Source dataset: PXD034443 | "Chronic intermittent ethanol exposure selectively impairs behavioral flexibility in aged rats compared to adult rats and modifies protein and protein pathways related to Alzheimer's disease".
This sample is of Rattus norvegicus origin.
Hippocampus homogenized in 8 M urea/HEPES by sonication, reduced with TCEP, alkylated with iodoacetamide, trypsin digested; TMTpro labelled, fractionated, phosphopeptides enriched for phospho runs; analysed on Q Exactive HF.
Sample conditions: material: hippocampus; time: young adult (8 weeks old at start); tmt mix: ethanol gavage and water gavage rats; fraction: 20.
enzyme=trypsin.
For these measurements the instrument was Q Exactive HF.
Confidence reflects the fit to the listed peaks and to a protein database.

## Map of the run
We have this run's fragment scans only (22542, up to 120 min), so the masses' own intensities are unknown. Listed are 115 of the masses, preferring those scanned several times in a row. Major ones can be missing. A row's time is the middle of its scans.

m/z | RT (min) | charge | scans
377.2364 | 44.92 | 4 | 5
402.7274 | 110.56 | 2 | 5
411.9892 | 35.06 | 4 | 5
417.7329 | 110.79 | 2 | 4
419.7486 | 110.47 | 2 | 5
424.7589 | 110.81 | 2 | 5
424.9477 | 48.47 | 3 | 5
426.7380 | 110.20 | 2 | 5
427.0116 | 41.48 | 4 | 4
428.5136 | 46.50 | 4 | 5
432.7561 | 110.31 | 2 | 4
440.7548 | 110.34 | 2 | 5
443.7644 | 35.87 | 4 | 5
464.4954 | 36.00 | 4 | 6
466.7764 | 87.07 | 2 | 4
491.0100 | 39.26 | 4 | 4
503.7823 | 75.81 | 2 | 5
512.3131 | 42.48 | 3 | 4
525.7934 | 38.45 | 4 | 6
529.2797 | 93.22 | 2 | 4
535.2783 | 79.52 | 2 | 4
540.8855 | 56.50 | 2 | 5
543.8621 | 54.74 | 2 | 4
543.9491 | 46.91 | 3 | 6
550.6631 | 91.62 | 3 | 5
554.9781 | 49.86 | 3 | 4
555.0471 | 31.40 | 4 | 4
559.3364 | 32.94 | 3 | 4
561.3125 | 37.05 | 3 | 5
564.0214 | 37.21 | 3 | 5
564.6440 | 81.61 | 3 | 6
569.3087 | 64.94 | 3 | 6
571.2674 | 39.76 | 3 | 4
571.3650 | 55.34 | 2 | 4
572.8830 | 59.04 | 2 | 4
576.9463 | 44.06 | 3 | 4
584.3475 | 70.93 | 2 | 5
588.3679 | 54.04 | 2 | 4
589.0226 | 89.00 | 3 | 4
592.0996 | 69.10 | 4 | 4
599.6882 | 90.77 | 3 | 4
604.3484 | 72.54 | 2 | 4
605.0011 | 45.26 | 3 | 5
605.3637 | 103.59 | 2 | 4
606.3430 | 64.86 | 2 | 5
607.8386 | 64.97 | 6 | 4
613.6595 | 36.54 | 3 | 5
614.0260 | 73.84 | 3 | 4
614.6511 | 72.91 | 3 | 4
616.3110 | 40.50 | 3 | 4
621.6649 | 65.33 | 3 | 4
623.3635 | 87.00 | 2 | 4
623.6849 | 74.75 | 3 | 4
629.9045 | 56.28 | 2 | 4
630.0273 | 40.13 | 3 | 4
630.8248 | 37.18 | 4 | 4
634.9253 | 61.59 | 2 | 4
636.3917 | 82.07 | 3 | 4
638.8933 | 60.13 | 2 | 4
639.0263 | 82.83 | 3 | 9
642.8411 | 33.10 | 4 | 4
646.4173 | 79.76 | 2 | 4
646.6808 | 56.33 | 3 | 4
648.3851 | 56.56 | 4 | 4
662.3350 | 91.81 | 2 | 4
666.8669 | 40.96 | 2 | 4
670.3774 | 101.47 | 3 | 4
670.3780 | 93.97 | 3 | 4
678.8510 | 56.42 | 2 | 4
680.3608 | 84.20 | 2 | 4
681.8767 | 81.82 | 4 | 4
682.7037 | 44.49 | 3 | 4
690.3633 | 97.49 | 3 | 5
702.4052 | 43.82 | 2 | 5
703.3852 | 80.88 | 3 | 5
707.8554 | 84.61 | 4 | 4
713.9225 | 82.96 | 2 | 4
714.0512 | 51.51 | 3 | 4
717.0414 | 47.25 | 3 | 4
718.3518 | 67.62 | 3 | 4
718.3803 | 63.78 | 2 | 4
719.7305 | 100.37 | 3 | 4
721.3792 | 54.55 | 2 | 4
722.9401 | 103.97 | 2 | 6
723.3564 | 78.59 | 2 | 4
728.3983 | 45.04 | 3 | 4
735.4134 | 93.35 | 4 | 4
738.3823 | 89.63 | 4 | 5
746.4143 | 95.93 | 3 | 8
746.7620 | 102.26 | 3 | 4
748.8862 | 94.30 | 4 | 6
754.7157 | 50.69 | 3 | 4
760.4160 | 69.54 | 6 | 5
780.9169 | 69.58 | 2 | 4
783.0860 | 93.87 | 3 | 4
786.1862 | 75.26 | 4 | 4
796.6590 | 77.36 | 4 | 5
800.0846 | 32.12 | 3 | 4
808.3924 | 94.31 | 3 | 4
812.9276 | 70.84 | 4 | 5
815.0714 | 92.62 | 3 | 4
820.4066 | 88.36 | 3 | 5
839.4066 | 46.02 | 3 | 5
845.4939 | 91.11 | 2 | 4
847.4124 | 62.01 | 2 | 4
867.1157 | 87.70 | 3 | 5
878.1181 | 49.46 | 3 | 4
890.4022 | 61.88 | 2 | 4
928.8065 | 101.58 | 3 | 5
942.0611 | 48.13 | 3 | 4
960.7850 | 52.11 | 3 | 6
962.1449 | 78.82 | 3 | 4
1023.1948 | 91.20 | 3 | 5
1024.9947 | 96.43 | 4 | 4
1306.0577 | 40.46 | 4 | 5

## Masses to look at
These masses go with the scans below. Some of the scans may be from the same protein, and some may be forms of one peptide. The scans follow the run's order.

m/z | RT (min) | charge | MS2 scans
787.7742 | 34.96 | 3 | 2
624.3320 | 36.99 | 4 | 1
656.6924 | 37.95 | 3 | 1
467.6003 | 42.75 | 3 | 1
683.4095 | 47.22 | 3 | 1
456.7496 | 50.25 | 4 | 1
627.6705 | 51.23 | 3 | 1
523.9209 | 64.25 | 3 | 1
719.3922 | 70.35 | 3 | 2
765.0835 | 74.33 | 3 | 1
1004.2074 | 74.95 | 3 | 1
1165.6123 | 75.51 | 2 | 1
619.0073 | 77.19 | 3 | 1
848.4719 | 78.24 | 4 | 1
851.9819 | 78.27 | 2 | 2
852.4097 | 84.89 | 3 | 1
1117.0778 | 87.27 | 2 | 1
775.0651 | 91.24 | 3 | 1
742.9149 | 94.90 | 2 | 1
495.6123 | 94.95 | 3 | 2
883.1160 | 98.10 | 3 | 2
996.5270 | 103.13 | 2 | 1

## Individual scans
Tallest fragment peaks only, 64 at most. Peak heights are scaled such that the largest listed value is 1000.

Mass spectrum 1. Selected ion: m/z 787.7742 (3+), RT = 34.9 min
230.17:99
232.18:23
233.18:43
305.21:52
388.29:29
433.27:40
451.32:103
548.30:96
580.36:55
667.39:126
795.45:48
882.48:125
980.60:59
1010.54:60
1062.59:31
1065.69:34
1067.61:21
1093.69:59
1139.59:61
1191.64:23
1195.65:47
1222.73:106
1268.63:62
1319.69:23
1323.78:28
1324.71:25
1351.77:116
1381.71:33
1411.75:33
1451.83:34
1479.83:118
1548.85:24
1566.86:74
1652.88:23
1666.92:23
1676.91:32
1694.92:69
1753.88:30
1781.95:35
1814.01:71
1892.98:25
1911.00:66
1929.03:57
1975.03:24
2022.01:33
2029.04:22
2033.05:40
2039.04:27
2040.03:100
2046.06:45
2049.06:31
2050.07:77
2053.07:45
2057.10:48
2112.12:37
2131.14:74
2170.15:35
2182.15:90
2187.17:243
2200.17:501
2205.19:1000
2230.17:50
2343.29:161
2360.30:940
Annotation:
intact tag 305.21
b1+ 433.27
y1+ 451.32
b2+ 548.30
y2+ 580.36
y3+ 667.39
y4+ 795.45
y5+ 882.48
b3+ 980.60
y6+ 1010.54
a4+ 1065.69
b4+ 1093.69
y7+ 1139.59
b5+ 1222.73
y8+ 1268.63
a6+ 1323.78
b6+ 1351.77
y9+ 1381.71
a7+ 1451.83
b7+ 1479.83
b8-H2O+ 1548.85
b8+ 1566.86
a9+ 1666.92
b9-H2O+ 1676.91
b9+ 1694.92
b10+ 1781.95
y10+ 1814.01
b11-H2O+ 1892.98
b11+ 1911.00
y11+ 1929.03
Peptide call: [TMTpro]-QDK[TMTpro]IEEQSQSEK[TMTpro], 0.99

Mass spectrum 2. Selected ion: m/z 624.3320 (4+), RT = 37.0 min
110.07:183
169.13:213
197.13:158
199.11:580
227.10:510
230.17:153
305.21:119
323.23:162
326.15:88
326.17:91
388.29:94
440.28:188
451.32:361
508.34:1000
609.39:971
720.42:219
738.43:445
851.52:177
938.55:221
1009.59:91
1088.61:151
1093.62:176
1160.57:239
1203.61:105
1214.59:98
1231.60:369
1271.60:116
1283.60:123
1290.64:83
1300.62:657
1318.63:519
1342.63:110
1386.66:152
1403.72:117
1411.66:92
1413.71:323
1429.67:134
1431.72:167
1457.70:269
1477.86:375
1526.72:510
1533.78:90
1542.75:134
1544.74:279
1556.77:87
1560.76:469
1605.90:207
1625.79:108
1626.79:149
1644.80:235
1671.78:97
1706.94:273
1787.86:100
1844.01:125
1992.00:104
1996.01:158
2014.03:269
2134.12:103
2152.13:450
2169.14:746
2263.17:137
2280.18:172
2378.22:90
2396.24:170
Annotation:
imm(H) 110.07
intact tag 305.21
PNN internal 326.15
y1+ 451.32
y2+ 508.34
y3+ 609.39
y4-H2O+ 720.42
y4+ 738.43
y5+ 851.52
y6+ 938.55
y7+ 1009.59
b11+ 1556.77
b12-H2O+ 1625.79
b12-H2O+ M+1 1626.79
Peptide call: [TMTpro]-VPEPNNHTEYASIETGK[TMTpro], 0.90

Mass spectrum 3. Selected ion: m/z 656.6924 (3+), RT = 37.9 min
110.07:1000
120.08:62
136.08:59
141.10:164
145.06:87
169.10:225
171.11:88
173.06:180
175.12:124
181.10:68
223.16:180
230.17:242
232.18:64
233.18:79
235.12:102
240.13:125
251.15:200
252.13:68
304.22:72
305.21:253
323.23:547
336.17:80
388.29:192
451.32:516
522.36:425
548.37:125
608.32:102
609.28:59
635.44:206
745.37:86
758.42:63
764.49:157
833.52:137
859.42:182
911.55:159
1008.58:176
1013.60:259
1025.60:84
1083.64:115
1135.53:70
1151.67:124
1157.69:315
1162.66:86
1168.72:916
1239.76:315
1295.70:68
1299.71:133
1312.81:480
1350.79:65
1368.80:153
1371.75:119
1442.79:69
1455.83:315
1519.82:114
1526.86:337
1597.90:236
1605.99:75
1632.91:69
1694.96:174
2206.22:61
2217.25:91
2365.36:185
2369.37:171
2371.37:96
Annotation:
imm(H) 110.07
imm(F) 120.08
a2+ 171.11
b2-H2O+ 181.10
intact tag 305.21
b3+ 336.17
y1+ 451.32
y2+ 522.36
y3+ 635.44
y4+ 764.49
y5+ 911.55
y6+ 1025.60
y7+ 1162.66
y11+ 1519.82
y12+ 1632.91
Peptide call: TPHLAGTQHNFELAK[TMTpro], 0.99

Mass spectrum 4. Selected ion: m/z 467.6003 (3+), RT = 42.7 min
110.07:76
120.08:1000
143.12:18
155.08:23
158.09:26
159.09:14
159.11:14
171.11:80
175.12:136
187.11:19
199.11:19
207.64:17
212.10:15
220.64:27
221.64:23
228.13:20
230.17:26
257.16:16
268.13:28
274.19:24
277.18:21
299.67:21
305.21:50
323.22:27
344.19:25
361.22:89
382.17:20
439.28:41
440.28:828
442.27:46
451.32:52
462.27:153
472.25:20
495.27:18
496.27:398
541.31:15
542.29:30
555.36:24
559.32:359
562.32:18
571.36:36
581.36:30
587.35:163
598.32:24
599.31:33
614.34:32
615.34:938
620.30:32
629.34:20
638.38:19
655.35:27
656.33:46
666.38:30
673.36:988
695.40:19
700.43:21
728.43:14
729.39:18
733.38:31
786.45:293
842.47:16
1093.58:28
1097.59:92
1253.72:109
Annotation:
imm(F) 120.08
LG-CO internal 143.12
GP internal 155.08
y1-NH3+ 158.09
SV-CO internal 159.11
LG internal 171.11
y1+ 175.12
SV internal 187.11
PT internal 199.11
GGP internal 212.10
LGG internal 228.13
y2-NH3+ 257.16
y2+ 274.19
y6-H2O++ 299.67
intact tag 305.21
y3-NH3+ 344.19
y3+ 361.22
y4+ 462.27
y5-H2O+ 541.31
y5-NH3+ 542.29
y5+ 559.32
a2+ 587.35
y6-NH3+ 599.31
b2+ 615.34
y7-H2O+ 655.35
y7-NH3+ 656.33
y7+ 673.36
a3+ 700.43
b3+ 728.43
y8+ 786.45
b5+ 842.47
Peptide call: [TMTpro]-FYLGGPTSVR, 0.99

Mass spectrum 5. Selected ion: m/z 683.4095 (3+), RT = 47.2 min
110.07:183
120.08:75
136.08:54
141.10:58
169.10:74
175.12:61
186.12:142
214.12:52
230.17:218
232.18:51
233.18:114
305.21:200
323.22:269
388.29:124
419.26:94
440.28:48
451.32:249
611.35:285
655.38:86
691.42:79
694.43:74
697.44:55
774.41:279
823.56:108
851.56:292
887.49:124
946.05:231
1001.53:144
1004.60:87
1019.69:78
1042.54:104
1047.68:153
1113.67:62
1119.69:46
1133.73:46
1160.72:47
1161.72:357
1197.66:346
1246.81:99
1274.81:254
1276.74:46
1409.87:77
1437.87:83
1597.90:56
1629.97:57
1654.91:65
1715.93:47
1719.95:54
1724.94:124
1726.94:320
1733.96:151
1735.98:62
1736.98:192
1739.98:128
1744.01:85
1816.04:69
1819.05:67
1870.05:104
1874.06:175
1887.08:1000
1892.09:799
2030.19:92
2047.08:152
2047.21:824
Annotation:
imm(Y) 136.08
intact tag 305.21
b1+ 419.26
y1+ 451.32
y2+ 611.35
y3+ 774.41
a2+ 823.56
b2+ 851.56
y4+ 887.49
y5+ 1001.53
a4+ 1019.69
b4+ 1047.68
a5+ 1133.73
b5+ 1161.72
y7+ 1197.66
a6+ 1246.81
b6+ 1274.81
a7+ 1409.87
b7+ 1437.87
b8+ 1597.90
y8+ 1629.97
Peptide call: [TMTpro]-NK[TMTpro]PVNLYC[Carbamidomethyl]K[TMTpro], 0.99

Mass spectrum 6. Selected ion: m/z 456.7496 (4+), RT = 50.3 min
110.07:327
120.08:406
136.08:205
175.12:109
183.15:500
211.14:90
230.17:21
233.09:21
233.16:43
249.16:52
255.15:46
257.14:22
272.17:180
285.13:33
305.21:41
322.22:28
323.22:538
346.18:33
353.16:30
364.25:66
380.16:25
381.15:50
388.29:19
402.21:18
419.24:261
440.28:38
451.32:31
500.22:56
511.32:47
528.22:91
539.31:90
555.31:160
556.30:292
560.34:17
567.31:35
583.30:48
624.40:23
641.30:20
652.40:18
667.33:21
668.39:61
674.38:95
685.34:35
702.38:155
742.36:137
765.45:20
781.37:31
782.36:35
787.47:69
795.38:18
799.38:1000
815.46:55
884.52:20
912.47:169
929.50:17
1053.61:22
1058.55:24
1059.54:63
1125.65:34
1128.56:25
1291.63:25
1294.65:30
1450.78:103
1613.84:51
Annotation:
imm(H) 110.07
imm(F) 120.08
imm(Y) 136.08
y1+ 175.12
y2-NH3+ 255.15
HF-CO internal 257.14
y2+ 272.17
HF internal 285.13
intact tag 305.21
GGEH internal 381.15
y3-NH3+ 402.21
y3+ 419.24
y4+ 556.30
y5-H2O+ 667.33
y5+ 685.34
y6+ 742.36
b4+ 765.45
y7-H2O+ 781.37
y7-NH3+ 782.36
y7+ 799.38
y8+ 912.47
y9+ 1059.54
y10-H2O+ 1128.56
y11-H2O+ 1291.63
Peptide call: [TMTpro]-PIYSFIGGEHFPR, 0.99

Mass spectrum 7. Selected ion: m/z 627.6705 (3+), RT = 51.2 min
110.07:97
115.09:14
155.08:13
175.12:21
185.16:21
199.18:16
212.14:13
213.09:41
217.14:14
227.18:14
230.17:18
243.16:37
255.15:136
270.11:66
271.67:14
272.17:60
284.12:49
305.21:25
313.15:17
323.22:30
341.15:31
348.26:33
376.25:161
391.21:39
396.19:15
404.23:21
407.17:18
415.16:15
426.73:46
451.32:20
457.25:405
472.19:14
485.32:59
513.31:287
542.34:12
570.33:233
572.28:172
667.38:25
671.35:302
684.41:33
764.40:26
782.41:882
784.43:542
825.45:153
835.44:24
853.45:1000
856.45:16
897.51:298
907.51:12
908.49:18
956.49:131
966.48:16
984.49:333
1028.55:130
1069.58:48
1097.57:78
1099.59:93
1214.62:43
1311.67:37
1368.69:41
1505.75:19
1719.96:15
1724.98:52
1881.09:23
Annotation:
imm(H) 110.07
GP internal 155.08
y1+ 175.12
IL-CO internal 199.18
PD internal 213.09
IL internal 227.18
y2-NH3+ 255.15
GPD internal 270.11
y2+ 272.17
PDA internal 284.12
intact tag 305.21
GPDA internal 341.15
a1+ 348.26
b1+ 376.25
HGPD internal 407.17
PDAM internal 415.16
y4+ 457.25
a2+ 485.32
b2+ 513.31
a3+ 542.34
b3+ 570.33
y5+ 572.28
b4+ 667.38
y6+ 671.35
b5-H2O+ 764.40
b5+ 782.41
y7+ 784.43
a6+ 825.45
b6-H2O+ 835.44
b6+ 853.45
y8+ 897.51
a7+ 956.49
b7-H2O+ 966.48
b7+ 984.49
y9+ 1028.55
a8+ 1069.58
b8+ 1097.57
y10+ 1099.59
y11+ 1214.62
y12+ 1311.67
y13+ 1368.69
y14+ 1505.75
Peptide call: [TMTpro]-AHGPDAMILVDGQPR, 0.99

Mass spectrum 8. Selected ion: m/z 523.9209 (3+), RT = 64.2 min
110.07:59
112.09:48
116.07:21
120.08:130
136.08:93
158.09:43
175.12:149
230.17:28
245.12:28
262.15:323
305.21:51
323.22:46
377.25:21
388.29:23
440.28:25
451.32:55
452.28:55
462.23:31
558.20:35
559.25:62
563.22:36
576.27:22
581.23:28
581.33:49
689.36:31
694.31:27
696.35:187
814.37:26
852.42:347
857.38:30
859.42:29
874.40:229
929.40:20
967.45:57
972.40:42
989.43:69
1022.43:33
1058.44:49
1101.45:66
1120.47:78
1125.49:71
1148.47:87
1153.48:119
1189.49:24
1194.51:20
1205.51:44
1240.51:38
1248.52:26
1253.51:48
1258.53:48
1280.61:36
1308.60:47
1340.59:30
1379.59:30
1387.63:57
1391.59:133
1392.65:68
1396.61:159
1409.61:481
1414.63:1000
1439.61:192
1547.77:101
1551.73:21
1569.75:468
Annotation:
imm(R-NH3) 112.09
imm(F) 120.08
imm(Y) 136.08
y1-NH3+ 158.09
y1+ 175.12
y2-NH3+ 245.12
y2+ 262.15
intact tag 305.21
b1+ 452.28
y4+ 462.23
y5-NH3+ 559.25
y5+ 576.27
b2+ 581.33
y6+ 689.36
y7+ 852.42
y8-NH3+ 972.40
y8+ 989.43
y9-NH3+ 1101.45
a8+ 1280.61
b8+ 1308.60
precursor+ 1569.75
Peptide call: [TMTpro]-FEDYLNAESR + a sodium ion in place of a proton (+21.982 Da) (site open), 0.90

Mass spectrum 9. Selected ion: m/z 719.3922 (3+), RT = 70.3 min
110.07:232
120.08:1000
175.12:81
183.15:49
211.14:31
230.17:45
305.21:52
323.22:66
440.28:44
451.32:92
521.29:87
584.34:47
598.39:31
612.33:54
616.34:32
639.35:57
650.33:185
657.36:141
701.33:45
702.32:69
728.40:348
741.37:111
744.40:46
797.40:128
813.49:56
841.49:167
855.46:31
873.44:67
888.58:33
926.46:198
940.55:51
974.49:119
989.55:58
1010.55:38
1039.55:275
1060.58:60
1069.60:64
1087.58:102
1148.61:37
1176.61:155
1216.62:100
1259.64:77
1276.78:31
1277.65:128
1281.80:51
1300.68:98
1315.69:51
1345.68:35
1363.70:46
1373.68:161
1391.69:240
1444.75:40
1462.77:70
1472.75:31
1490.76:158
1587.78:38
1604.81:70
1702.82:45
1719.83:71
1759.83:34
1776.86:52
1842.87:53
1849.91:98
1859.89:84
Annotation:
imm(H) 110.07
y1+ 175.12
intact tag 305.21
y5+ 616.34
b3-H2O+ 639.35
b3+ 657.36
b4+ 728.40
y6+ 744.40
a5+ 813.49
b5+ 841.49
y7+ 873.44
b6+ 940.55
y8+ 974.49
b7+ 1069.60
y9+ 1087.58
y10+ 1216.62
y11+ 1315.69
Peptide call: [TMTpro]-HSQALVELTEQLEQAR, 0.99

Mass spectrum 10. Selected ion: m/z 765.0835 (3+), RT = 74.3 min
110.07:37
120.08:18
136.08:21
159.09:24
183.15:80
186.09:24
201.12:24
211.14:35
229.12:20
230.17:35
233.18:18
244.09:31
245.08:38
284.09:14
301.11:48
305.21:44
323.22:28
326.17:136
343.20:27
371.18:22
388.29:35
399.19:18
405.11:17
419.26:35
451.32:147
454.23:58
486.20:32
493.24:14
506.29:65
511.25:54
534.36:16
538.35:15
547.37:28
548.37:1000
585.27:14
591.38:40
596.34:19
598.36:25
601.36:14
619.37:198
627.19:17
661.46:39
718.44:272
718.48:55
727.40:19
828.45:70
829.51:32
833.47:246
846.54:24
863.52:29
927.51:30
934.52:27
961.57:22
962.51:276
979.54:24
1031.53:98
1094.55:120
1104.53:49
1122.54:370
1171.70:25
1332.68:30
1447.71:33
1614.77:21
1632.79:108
Annotation:
PL-CO internal 183.15
QG internal 186.09
SL internal 201.12
PL internal 211.14
LD internal 229.12
DQ internal 244.09
DE internal 245.08
DQG internal 301.11
intact tag 305.21
PLD internal 326.17
C[Carbamidomethyl]PL internal 371.18
DEC[Carbamidomethyl] internal 405.11
b1+ 419.26
y1+ 451.32
PLDQ internal 454.23
C[Carbamidomethyl]PLD internal 486.20
b2+ 506.29
PLDQG internal 511.25
y2+ 548.37
a3+ 591.38
b3-H2O+ 601.36
b3+ 619.37
y3+ 661.46
b4+ 718.44
y4+ 718.48
y5-NH3+ 829.51
b5+ 833.47
y5+ 846.54
a6+ 934.52
b6+ 962.51
a7+ 1094.55
b7-H2O+ 1104.53
b7+ 1122.54
y8+ 1171.70
b9+ 1332.68
b10+ 1447.71
b12-H2O+ 1614.77
b12+ 1632.79
Peptide call: [TMTpro]-NSLVDEC[Carbamidomethyl]PLDQGLPK[TMTpro], 0.99

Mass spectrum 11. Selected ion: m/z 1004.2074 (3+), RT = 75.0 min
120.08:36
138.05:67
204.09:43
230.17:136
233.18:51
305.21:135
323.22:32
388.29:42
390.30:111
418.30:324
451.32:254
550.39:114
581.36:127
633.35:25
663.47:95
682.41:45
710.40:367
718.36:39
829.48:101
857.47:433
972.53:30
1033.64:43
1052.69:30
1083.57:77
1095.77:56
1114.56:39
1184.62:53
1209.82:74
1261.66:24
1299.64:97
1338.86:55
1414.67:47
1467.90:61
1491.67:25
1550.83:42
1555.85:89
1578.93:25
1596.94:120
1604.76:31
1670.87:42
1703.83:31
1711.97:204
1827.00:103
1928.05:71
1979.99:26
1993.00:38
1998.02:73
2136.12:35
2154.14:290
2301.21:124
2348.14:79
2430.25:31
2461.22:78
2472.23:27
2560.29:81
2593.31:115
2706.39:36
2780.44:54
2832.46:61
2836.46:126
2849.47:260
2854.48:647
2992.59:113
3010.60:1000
Annotation:
imm(F) 120.08
intact tag 305.21
a1+ 390.30
b1+ 418.30
y1+ 451.32
y2+ 550.39
b2+ 581.36
y3+ 663.47
a3+ 682.41
b3+ 710.40
a4+ 829.48
b4+ 857.47
b6+ 1083.57
y4+ 1095.77
b7+ 1184.62
y5+ 1209.82
b8+ 1299.64
y6+ 1338.86
b9+ 1414.67
y7+ 1467.90
y8-H2O+ 1578.93
y8+ 1596.94
y9+ 1711.97
y10+ 1827.00
y11+ 1928.05
y13-H2O+ 2136.12
y13+ 2154.14
y14+ 2301.21
b14+ 2348.14
y15+ 2430.25
b15+ 2461.22
b16+ 2560.29
y16+ 2593.31
precursor+ 3010.60
Peptide call: [TMTpro]-IYEFPETDDEEENK[TMTpro]LVK[TMTpro], 0.99

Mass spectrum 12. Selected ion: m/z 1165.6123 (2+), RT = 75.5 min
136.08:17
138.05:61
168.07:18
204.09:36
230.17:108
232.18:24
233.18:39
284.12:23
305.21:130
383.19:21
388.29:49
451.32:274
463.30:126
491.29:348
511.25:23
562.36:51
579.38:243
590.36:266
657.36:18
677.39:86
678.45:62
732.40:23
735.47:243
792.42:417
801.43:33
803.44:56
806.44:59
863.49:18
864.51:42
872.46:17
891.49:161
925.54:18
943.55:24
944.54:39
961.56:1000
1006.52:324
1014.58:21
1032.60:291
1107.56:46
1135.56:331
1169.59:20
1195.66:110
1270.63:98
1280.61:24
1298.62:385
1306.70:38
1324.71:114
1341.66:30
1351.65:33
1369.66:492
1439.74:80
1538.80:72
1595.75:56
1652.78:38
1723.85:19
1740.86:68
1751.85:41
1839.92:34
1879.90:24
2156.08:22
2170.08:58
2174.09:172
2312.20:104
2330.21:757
Annotation:
imm(Y) 136.08
PEG internal 284.12
intact tag 305.21
PEGV internal 383.19
y1+ 451.32
a1+ 463.30
b1+ 491.29
PEGVQ internal 511.25
y2-NH3+ 562.36
y2+ 579.38
b2+ 590.36
b3+ 677.39
y3+ 678.45
y4+ 735.47
b4+ 792.42
a5+ 863.49
y5+ 864.51
b5+ 891.49
y6-H2O+ 943.55
y6-NH3+ 944.54
y6+ 961.56
b6+ 1006.52
y7+ 1032.60
a7+ 1107.56
b7+ 1135.56
y8+ 1195.66
a8+ 1270.63
b8-H2O+ 1280.61
b8+ 1298.62
y9-H2O+ 1306.70
y9+ 1324.71
a9+ 1341.66
b9-H2O+ 1351.65
b9+ 1369.66
y10+ 1439.74
y11+ 1538.80
b11+ 1595.75
b12+ 1652.78
y13-NH3+ 1723.85
y13+ 1740.86
b13+ 1751.85
y14+ 1839.92
b14+ 1879.90
precursor+ 2330.21
Peptide call: [TMTpro]-WVSDVDEYAPEGVQK[TMTpro], 0.99

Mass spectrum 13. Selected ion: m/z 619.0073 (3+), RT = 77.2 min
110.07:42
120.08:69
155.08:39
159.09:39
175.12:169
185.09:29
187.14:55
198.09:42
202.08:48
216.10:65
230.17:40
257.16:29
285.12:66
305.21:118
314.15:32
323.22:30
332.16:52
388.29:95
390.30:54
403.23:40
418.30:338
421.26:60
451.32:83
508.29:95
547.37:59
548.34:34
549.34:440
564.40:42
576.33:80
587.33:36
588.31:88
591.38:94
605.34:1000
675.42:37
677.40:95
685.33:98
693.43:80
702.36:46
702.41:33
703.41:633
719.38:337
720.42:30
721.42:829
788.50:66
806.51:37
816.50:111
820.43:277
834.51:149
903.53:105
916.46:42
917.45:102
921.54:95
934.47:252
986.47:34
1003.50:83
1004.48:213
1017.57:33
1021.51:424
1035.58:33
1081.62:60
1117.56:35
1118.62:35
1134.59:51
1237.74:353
Annotation:
imm(F) 120.08
y1+ 175.12
PS internal 185.09
NT-H2O internal 198.09
SN internal 202.08
NT internal 216.10
y2-NH3+ 257.16
intact tag 305.21
PSF-H2O internal 314.15
PSF internal 332.16
a1+ 390.30
b1+ 418.30
y3+ 421.26
y4+ 508.29
b2+ 549.34
y5-H2O+ 587.33
y5-NH3+ 588.31
y5+ 605.34
a4+ 693.43
y6-NH3+ 702.36
b4-H2O+ 703.41
y6+ 719.38
b4+ 721.42
a5+ 806.51
b5-H2O+ 816.50
y7+ 820.43
b5+ 834.51
b6-H2O+ 903.53
y8-H2O+ 916.46
y8-NH3+ 917.45
b6+ 921.54
y8+ 934.47
y9-H2O+ 1003.50
y9-NH3+ 1004.48
b7-H2O+ 1017.57
y9+ 1021.51
b7+ 1035.58
y10-NH3+ 1117.56
b8-H2O+ 1118.62
y10+ 1134.59
Peptide call: [TMTpro]-LMATLSNTNPSFVR, 0.99

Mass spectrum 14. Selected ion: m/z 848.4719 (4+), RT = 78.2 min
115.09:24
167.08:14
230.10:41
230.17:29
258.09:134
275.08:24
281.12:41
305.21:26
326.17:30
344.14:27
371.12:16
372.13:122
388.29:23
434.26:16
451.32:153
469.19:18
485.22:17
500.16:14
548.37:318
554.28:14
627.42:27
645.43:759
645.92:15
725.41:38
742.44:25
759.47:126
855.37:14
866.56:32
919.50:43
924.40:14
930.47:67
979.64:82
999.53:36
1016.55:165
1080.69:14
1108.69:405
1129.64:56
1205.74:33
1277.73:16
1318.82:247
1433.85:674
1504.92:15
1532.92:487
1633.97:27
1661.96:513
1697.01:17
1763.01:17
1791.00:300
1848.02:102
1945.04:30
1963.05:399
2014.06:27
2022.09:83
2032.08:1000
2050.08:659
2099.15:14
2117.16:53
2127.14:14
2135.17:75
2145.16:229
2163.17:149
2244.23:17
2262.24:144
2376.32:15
Annotation:
PC[Carbamidomethyl]-CO internal 230.10
PC[Carbamidomethyl] internal 258.09
C[Carbamidomethyl]N internal 275.08
intact tag 305.21
PID internal 326.17
PC[Carbamidomethyl]N internal 372.13
b1+ 434.26
y1+ 451.32
PC[Carbamidomethyl]NP internal 469.19
LPC[Carbamidomethyl]N internal 485.22
y2+ 548.37
PIDVE internal 554.28
y3-H2O+ 627.42
y3+ 645.43
y4-NH3+ 742.44
y4+ 759.47
b2+ 866.56
y5+ 919.50
b3+ 979.64
y6-NH3+ 999.53
y6+ 1016.55
a4+ 1080.69
b4+ 1108.69
y7+ 1129.64
b5+ 1205.74
b6+ 1318.82
b7+ 1433.85
a8+ 1504.92
b8+ 1532.92
a9+ 1633.97
b9+ 1661.96
a10+ 1763.01
b10+ 1791.00
b11+ 1848.02
b12-H2O+ 1945.04
b12+ 1963.05
a13+ 2022.09
b13-H2O+ 2032.08
b13+ 2050.08
a14+ 2135.17
b14-H2O+ 2145.16
b14+ 2163.17
b15-H2O+ 2244.23
b15+ 2262.24
Peptide call: [TMTpro]-EK[TMTpro]IEPIDVEEGDSIVLPC[Carbamidomethyl]NPPK[TMTpro], 0.99

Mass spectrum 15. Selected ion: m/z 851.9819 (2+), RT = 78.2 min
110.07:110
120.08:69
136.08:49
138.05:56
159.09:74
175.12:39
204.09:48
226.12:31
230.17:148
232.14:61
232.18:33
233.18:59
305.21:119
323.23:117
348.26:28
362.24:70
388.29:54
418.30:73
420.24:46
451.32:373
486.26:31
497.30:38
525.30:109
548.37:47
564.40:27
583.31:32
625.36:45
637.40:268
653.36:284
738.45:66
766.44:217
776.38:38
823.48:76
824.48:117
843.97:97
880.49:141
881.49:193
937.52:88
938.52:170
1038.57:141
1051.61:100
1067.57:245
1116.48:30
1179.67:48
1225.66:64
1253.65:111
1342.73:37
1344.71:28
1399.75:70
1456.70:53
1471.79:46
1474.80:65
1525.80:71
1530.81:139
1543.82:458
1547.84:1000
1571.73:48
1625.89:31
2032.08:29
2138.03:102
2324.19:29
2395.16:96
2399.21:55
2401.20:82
Annotation:
imm(Y) 136.08
imm(W) 159.09
intact tag 305.21
b1+ 362.24
y1+ 451.32
a2+ 497.30
b2+ 525.30
a3+ 625.36
y2+ 637.40
b3+ 653.36
a4+ 738.45
b4+ 766.44
y3+ 823.48
b5+ 880.49
y4+ 937.52
Peptide call: [TMTpro]-GYQINWWK[TMTpro], 0.99
Probable second peptide in the scan: [TMTpro]-LPLQLDDAIRPEVEGEEDGR/3 at m/z 852.45, with y1+ 175.12, y2+ 232.14, y10+ 1116.48, y13+ 1456.70, y14+ 1571.73, y19+ 2138.03, b18+ 2324.19

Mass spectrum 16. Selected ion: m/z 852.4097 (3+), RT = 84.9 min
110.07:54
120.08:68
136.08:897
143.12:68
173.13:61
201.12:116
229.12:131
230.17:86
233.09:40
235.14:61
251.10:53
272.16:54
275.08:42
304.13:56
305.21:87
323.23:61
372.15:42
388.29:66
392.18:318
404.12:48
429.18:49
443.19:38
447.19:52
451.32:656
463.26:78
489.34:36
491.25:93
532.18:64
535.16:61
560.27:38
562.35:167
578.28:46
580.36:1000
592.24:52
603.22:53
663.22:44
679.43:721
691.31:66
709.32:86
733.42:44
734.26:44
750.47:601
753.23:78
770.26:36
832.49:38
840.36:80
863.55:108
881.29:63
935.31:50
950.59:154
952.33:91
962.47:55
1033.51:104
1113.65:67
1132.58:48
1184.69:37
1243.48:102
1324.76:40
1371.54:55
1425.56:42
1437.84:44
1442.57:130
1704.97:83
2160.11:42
Annotation:
imm(Y) 136.08
a2+ 201.12
b2+ 229.12
YS-H2O internal 233.09
YS internal 251.10
SLA internal 272.16
C[Carbamidomethyl]N internal 275.08
intact tag 305.21
NEQ internal 372.15
b3+ 392.18
C[Carbamidomethyl]NE internal 404.12
NEQA internal 443.19
y1+ 451.32
a4+ 463.26
b4+ 491.25
C[Carbamidomethyl]NEQ internal 532.18
MC[Carbamidomethyl]NE internal 535.16
b5-H2O+ 560.27
y2-H2O+ 562.35
b5+ 578.28
y2+ 580.36
y3+ 679.43
b6-H2O+ 691.31
b6+ 709.32
y4+ 750.47
b7+ 840.36
y5+ 863.55
y6+ 950.59
y7+ 1113.65
y8+ 1184.69
b10+ 1243.48
b11+ 1371.54
b12-NH3+ 1425.56
b12+ 1442.57
Peptide call: LDYVSMMC[Carbamidomethyl]NEQAYSLAVEK[TMTpro], 0.99

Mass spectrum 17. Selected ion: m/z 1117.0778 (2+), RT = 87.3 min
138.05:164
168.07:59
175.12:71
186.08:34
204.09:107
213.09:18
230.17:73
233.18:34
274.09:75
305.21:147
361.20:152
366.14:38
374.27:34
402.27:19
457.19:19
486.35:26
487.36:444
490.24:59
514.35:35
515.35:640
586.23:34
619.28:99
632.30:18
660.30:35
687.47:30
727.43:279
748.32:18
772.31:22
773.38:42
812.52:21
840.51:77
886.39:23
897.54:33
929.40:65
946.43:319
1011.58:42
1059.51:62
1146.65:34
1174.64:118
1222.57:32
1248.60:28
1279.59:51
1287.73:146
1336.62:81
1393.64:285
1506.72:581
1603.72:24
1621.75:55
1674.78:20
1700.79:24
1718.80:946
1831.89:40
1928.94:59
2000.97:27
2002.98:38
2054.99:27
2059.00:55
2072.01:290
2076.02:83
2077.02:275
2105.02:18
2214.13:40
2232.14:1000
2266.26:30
Annotation:
y1+ 175.12
PD internal 213.09
intact tag 305.21
y2+ 361.20
a1+ 374.27
b1+ 402.27
PTEE internal 457.19
a2+ 487.36
y3+ 490.24
b2+ 515.35
PTEEE internal 586.23
y4+ 619.28
y11-NH3++ 660.30
b4+ 727.43
y5+ 748.32
PTEEEW internal 772.31
a5+ 812.52
b5+ 840.51
b6+ 897.54
y7-NH3+ 929.40
y7+ 946.43
b8+ 1011.58
y8+ 1059.51
a9+ 1146.65
b9+ 1174.64
y9+ 1222.57
y10+ 1279.59
b10+ 1287.73
y11+ 1336.62
y12+ 1393.64
y13+ 1506.72
y14+ 1621.75
y15-H2O+ 1700.79
y15+ 1718.80
y16+ 1831.89
Peptide call: [TMTpro]-PIPDIGGGYIPTEEEWR, 0.99

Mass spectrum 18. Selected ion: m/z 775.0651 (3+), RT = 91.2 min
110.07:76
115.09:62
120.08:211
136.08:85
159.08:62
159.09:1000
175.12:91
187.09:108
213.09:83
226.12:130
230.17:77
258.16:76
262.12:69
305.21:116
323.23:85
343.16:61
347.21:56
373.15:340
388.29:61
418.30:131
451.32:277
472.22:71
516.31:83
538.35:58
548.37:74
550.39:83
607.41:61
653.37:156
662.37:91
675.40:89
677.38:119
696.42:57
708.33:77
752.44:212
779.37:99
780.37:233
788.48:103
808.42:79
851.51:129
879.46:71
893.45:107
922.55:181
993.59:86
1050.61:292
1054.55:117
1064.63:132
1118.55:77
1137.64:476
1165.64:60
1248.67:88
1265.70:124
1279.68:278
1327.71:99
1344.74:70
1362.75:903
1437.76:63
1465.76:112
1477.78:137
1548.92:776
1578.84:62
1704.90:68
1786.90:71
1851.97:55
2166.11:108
Annotation:
imm(H) 110.07
imm(F) 120.08
a2+ 159.08
imm(W) 159.09
y1+ 175.12
DP internal 213.09
PQ internal 226.12
FGG internal 262.12
GGID internal 343.16
b3+ 373.15
b4+ 472.22
y4+ 516.31
y5+ 653.37
y6+ 752.44
y7+ 851.51
y8+ 922.55
y9+ 993.59
y10+ 1050.61
y11+ 1137.64
y12-NH3+ 1248.67
y12+ 1265.70
y13-H2O+ 1344.74
y13+ 1362.75
y14+ 1477.78
y17+ 1704.90
y18+ 1851.97
Peptide call: DAWVFGGIDPQSGAAVVHEIVR, 0.99

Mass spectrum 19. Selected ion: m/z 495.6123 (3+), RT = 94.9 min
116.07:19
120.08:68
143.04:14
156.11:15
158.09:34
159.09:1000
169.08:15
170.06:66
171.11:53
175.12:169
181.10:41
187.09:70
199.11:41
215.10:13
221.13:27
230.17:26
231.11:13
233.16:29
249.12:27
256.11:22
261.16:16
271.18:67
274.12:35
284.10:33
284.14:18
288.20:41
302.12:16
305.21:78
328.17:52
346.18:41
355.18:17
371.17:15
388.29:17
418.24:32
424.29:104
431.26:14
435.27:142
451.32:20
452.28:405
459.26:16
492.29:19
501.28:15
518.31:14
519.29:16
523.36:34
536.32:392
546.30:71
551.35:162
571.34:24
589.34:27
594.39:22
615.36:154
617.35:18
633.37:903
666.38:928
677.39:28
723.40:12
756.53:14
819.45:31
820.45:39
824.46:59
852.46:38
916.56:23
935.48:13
Annotation:
imm(F) 120.08
y1-NH3+ 158.09
imm(W) 159.09
PT-CO internal 171.11
y1+ 175.12
PT-H2O internal 181.10
PT internal 199.11
VD internal 215.10
TF-CO internal 221.13
TF-H2O internal 231.11
FL-CO internal 233.16
TF internal 249.12
FL internal 261.16
y2-NH3+ 271.18
DW-CO internal 274.12
WP internal 284.14
y2+ 288.20
DW internal 302.12
intact tag 305.21
PTF-H2O internal 328.17
PTF internal 346.18
y3-NH3+ 418.24
a1+ 424.29
y3+ 435.27
b1+ 452.28
PTFL internal 459.26
y4-H2O+ 518.31
y4-NH3+ 519.29
a2+ 523.36
y4+ 536.32
b2+ 551.35
y5-H2O+ 615.36
y5+ 633.37
b3+ 666.38
y6+ 819.45
a4+ 824.46
b4+ 852.46
Peptide call: [TMTpro]-FVDWPTFLR, 0.99

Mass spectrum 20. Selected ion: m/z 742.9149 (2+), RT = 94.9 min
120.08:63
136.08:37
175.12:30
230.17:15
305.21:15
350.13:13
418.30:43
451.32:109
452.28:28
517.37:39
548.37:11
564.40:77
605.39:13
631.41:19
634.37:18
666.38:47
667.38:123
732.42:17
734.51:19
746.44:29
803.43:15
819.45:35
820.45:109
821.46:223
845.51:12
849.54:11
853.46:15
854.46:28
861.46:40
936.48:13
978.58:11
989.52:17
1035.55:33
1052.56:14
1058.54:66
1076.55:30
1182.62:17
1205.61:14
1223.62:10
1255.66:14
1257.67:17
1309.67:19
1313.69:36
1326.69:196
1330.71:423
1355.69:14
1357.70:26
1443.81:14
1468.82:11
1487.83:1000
The same neutral mass as scan 19, in a different charge state and at about the same time. Shared peaks include that scan's b1+, b3+, y1+ and y6+.
Annotation:
imm(F) 120.08
y1+ 175.12
intact tag 305.21
b1+ 452.28
b3+ 666.38
y6+ 819.45
Peptide call: [TMTpro]-FVDWPTFLR, 0.90

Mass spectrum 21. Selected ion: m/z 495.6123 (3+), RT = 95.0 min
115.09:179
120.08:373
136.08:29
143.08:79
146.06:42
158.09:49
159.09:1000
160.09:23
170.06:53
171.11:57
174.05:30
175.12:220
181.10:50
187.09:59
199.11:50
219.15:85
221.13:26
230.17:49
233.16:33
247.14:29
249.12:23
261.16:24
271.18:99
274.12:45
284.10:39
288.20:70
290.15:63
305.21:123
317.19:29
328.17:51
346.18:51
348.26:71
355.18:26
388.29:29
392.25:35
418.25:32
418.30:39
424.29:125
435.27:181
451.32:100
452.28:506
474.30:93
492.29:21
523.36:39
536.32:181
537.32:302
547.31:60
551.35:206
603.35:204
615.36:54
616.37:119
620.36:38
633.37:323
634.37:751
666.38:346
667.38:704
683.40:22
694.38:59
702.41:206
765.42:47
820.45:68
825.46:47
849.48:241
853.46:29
Same precursor as scan 19 and at about the same time. Shared peaks include that scan's b1+, b2+, b3+, y1+, y2+, y3+, y4+ and y5+.
Annotation:
imm(F) 120.08
y1-NH3+ 158.09
imm(W) 159.09
PT-CO internal 171.11
y1+ 175.12
PT-H2O internal 181.10
PT internal 199.11
TF-CO internal 221.13
FL-CO internal 233.16
TF internal 249.12
FL internal 261.16
y2-NH3+ 271.18
y2+ 288.20
intact tag 305.21
y5++ 317.19
PTF-H2O internal 328.17
PTF internal 346.18
y3-NH3+ 418.25
a1+ 424.29
y3+ 435.27
b1+ 452.28
a2+ 523.36
y4+ 536.32
b2+ 551.35
y5-H2O+ 615.36
y5+ 633.37
b3+ 666.38
Peptide call: [TMTpro]-FVDWPTFLR, 0.99

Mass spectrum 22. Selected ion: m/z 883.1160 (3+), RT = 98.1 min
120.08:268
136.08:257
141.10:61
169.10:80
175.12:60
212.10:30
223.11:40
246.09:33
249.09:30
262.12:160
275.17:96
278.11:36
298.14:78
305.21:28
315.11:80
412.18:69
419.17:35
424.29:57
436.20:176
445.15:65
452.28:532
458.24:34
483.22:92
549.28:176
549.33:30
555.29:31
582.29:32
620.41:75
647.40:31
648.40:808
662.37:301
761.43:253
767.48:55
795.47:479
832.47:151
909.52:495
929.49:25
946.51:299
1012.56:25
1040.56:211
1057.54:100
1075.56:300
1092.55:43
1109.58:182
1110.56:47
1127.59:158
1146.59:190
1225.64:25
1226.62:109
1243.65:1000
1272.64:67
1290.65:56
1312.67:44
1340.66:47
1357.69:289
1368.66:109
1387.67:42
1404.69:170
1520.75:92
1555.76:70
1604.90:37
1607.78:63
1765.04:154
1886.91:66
Annotation:
imm(F) 120.08
imm(Y) 136.08
PA-CO internal 141.10
PA internal 169.10
y1+ 175.12
NP internal 212.10
NM internal 246.09
FN internal 262.12
YN internal 278.11
PAE internal 298.14
intact tag 305.21
NPAE internal 412.18
y3-NH3+ 419.17
a1+ 424.29
y3+ 436.20
b1+ 452.28
PVFN internal 458.24
PAENA internal 483.22
y4+ 549.28
b2+ 549.33
PAENAV internal 582.29
a3+ 620.41
b3+ 648.40
y5+ 662.37
y6+ 761.43
a4+ 767.48
b4+ 795.47
y7+ 832.47
b5+ 909.52
y8-NH3+ 929.49
y8+ 946.51
a6+ 1012.56
b6+ 1040.56
y9-H2O+ 1057.54
y9+ 1075.56
b7-H2O+ 1109.58
b7-NH3+ 1110.56
b7+ 1127.59
y10+ 1146.59
y11-H2O+ 1225.64
y11-NH3+ 1226.62
y11+ 1243.65
b8-H2O+ 1272.64
b8+ 1290.65
y12-NH3+ 1340.66
y12+ 1357.69
b9-NH3+ 1387.67
b9+ 1404.69
y13+ 1520.75
b11-NH3+ 1555.76
y14+ 1607.78
b14+ 1886.91
Peptide call: [TMTpro]-FPVFNMSYNPAENAVLLC[Carbamidomethyl]TR, 0.99

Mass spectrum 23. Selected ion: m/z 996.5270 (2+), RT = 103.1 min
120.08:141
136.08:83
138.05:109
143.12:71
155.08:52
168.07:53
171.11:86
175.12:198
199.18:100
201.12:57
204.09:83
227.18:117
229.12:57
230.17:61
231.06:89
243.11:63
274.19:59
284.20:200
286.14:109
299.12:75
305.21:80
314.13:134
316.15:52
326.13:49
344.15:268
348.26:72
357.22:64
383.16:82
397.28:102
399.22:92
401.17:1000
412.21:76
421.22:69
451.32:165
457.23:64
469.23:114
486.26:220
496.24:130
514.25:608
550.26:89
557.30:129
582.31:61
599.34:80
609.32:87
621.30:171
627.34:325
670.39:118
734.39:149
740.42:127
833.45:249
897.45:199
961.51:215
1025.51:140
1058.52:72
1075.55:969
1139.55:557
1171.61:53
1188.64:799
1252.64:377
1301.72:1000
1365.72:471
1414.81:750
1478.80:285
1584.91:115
Annotation:
imm(Y) 136.08
IG-CO internal 143.12
IG internal 171.11
y1+ 175.12
II-CO internal 199.18
DI-CO internal 201.12
II internal 227.18
DI internal 229.12
b2+ 231.06
NQ internal 243.11
y2+ 274.19
IGI internal 284.20
DIG internal 286.14
a3+ 316.15
b3-H2O+ 326.13
b3+ 344.15
y3-CH4SO+ 357.22
b4-H2O+ 383.16
IGII internal 397.28
DIGI internal 399.22
b4+ 401.17
y3+ 421.22
a5+ 486.26
b5-H2O+ 496.24
b5+ 514.25
y4+ 550.26
y5-CH4SO+ 557.30
a6+ 599.34
b6-H2O+ 609.32
y5+ 621.30
b6+ 627.34
y6-CH4SO+ 670.39
y6+ 734.39
b7+ 740.42
y7-CH4SO+ 833.45
y7+ 897.45
y8-CH4SO+ 961.51
y8+ 1025.51
y9-CH4SO+ 1075.55
y9+ 1139.55
y10-CH4SO+ 1188.64
y10+ 1252.64
y11-CH4SO+ 1301.72
y11+ 1365.72
y12-CH4SO+ 1414.81
y12+ 1478.80
y14-CH4SO+ 1584.91
Peptide call: DDIGIILINQYIAEM[Oxidation]VR, 0.99

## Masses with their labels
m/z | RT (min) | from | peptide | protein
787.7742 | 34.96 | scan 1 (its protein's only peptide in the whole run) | [TMTpro]-QDK[TMTpro]IEEQSQSEK[TMTpro] | Cert1 (rests on one peptide)
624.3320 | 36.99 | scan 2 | [TMTpro]-VPEPNNHTEYASIETGK[TMTpro] | Sirpa
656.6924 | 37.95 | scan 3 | TPHLAGTQHNFELAK[TMTpro] | Folh1
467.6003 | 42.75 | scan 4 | [TMTpro]-FYLGGPTSVR | Samm50
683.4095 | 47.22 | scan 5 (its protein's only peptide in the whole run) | [TMTpro]-NK[TMTpro]PVNLYC[Carbamidomethyl]K[TMTpro] | Unc5c (rests on one peptide)
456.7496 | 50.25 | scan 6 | [TMTpro]-PIYSFIGGEHFPR | Sirpa
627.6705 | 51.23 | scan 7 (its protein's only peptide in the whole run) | [TMTpro]-AHGPDAMILVDGQPR | Ntrk3 (rests on one peptide)
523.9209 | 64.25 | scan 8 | [TMTpro]-FEDYLNAESR + a sodium ion in place of a proton (+21.982 Da) (site open) | Septin7
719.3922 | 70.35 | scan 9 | [TMTpro]-HSQALVELTEQLEQAR | Myh14
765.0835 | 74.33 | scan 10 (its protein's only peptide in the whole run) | [TMTpro]-NSLVDEC[Carbamidomethyl]PLDQGLPK[TMTpro] | Prune1 (rests on one peptide)
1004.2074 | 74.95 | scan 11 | [TMTpro]-IYEFPETDDEEENK[TMTpro]LVK[TMTpro] | Septin7
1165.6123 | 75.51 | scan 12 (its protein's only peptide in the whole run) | [TMTpro]-WVSDVDEYAPEGVQK[TMTpro] | Rab15 (rests on one peptide)
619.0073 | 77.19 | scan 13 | [TMTpro]-LMATLSNTNPSFVR | Myh14
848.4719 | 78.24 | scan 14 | [TMTpro]-EK[TMTpro]IEPIDVEEGDSIVLPC[Carbamidomethyl]NPPK[TMTpro] | Chl1
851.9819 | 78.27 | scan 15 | [TMTpro]-GYQINWWK[TMTpro] | Chl1
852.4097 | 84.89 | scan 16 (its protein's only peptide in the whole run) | LDYVSMMC[Carbamidomethyl]NEQAYSLAVEK[TMTpro] | Ndufs2 (rests on one peptide)
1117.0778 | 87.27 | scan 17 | [TMTpro]-PIPDIGGGYIPTEEEWR | Ociad1
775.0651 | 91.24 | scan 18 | DAWVFGGIDPQSGAAVVHEIVR | Folh1
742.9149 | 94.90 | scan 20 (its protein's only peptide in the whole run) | [TMTpro]-FVDWPTFLR | Phf24 (rests on one peptide)
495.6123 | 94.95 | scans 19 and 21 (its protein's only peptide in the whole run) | [TMTpro]-FVDWPTFLR | Phf24 (rests on one peptide)
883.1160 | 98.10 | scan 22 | [TMTpro]-FPVFNMSYNPAENAVLLC[Carbamidomethyl]TR | Copa
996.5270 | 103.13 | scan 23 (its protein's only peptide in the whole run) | DDIGIILINQYIAEM[Oxidation]VR | Atp6v1f (rests on one peptide)

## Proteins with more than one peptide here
- Scans 2 and 6: 2 peptides of Tyrosine-protein phosphatase non-receptor type substrate 1 (Sirpa, P97710). These scans cover residues 78-90 and 451-467 of its 509 residues.
- Scans 3 and 18: 2 peptides of Glutamate carboxypeptidase 2 (Folh1, P70627). These scans cover residues 82-96 and 381-402 of its 752 residues.
- Scans 8 and 11: 2 peptides of Septin-7 (Septin7, Q9WVC0). These scans cover residues 137-146 and 221-237 of its 436 residues.
- Scans 9 and 13: 2 peptides of Myosin heavy chain 14 (Myh14, F1LNF0). These scans cover residues 698-711 and 1235-1250 of its 2013 residues.
- Scans 14 and 15: 2 peptides of Neural cell adhesion molecule L1-like protein (Chl1, M0RC17). These scans cover residues 135-156 and 859-866 of its 1224 residues.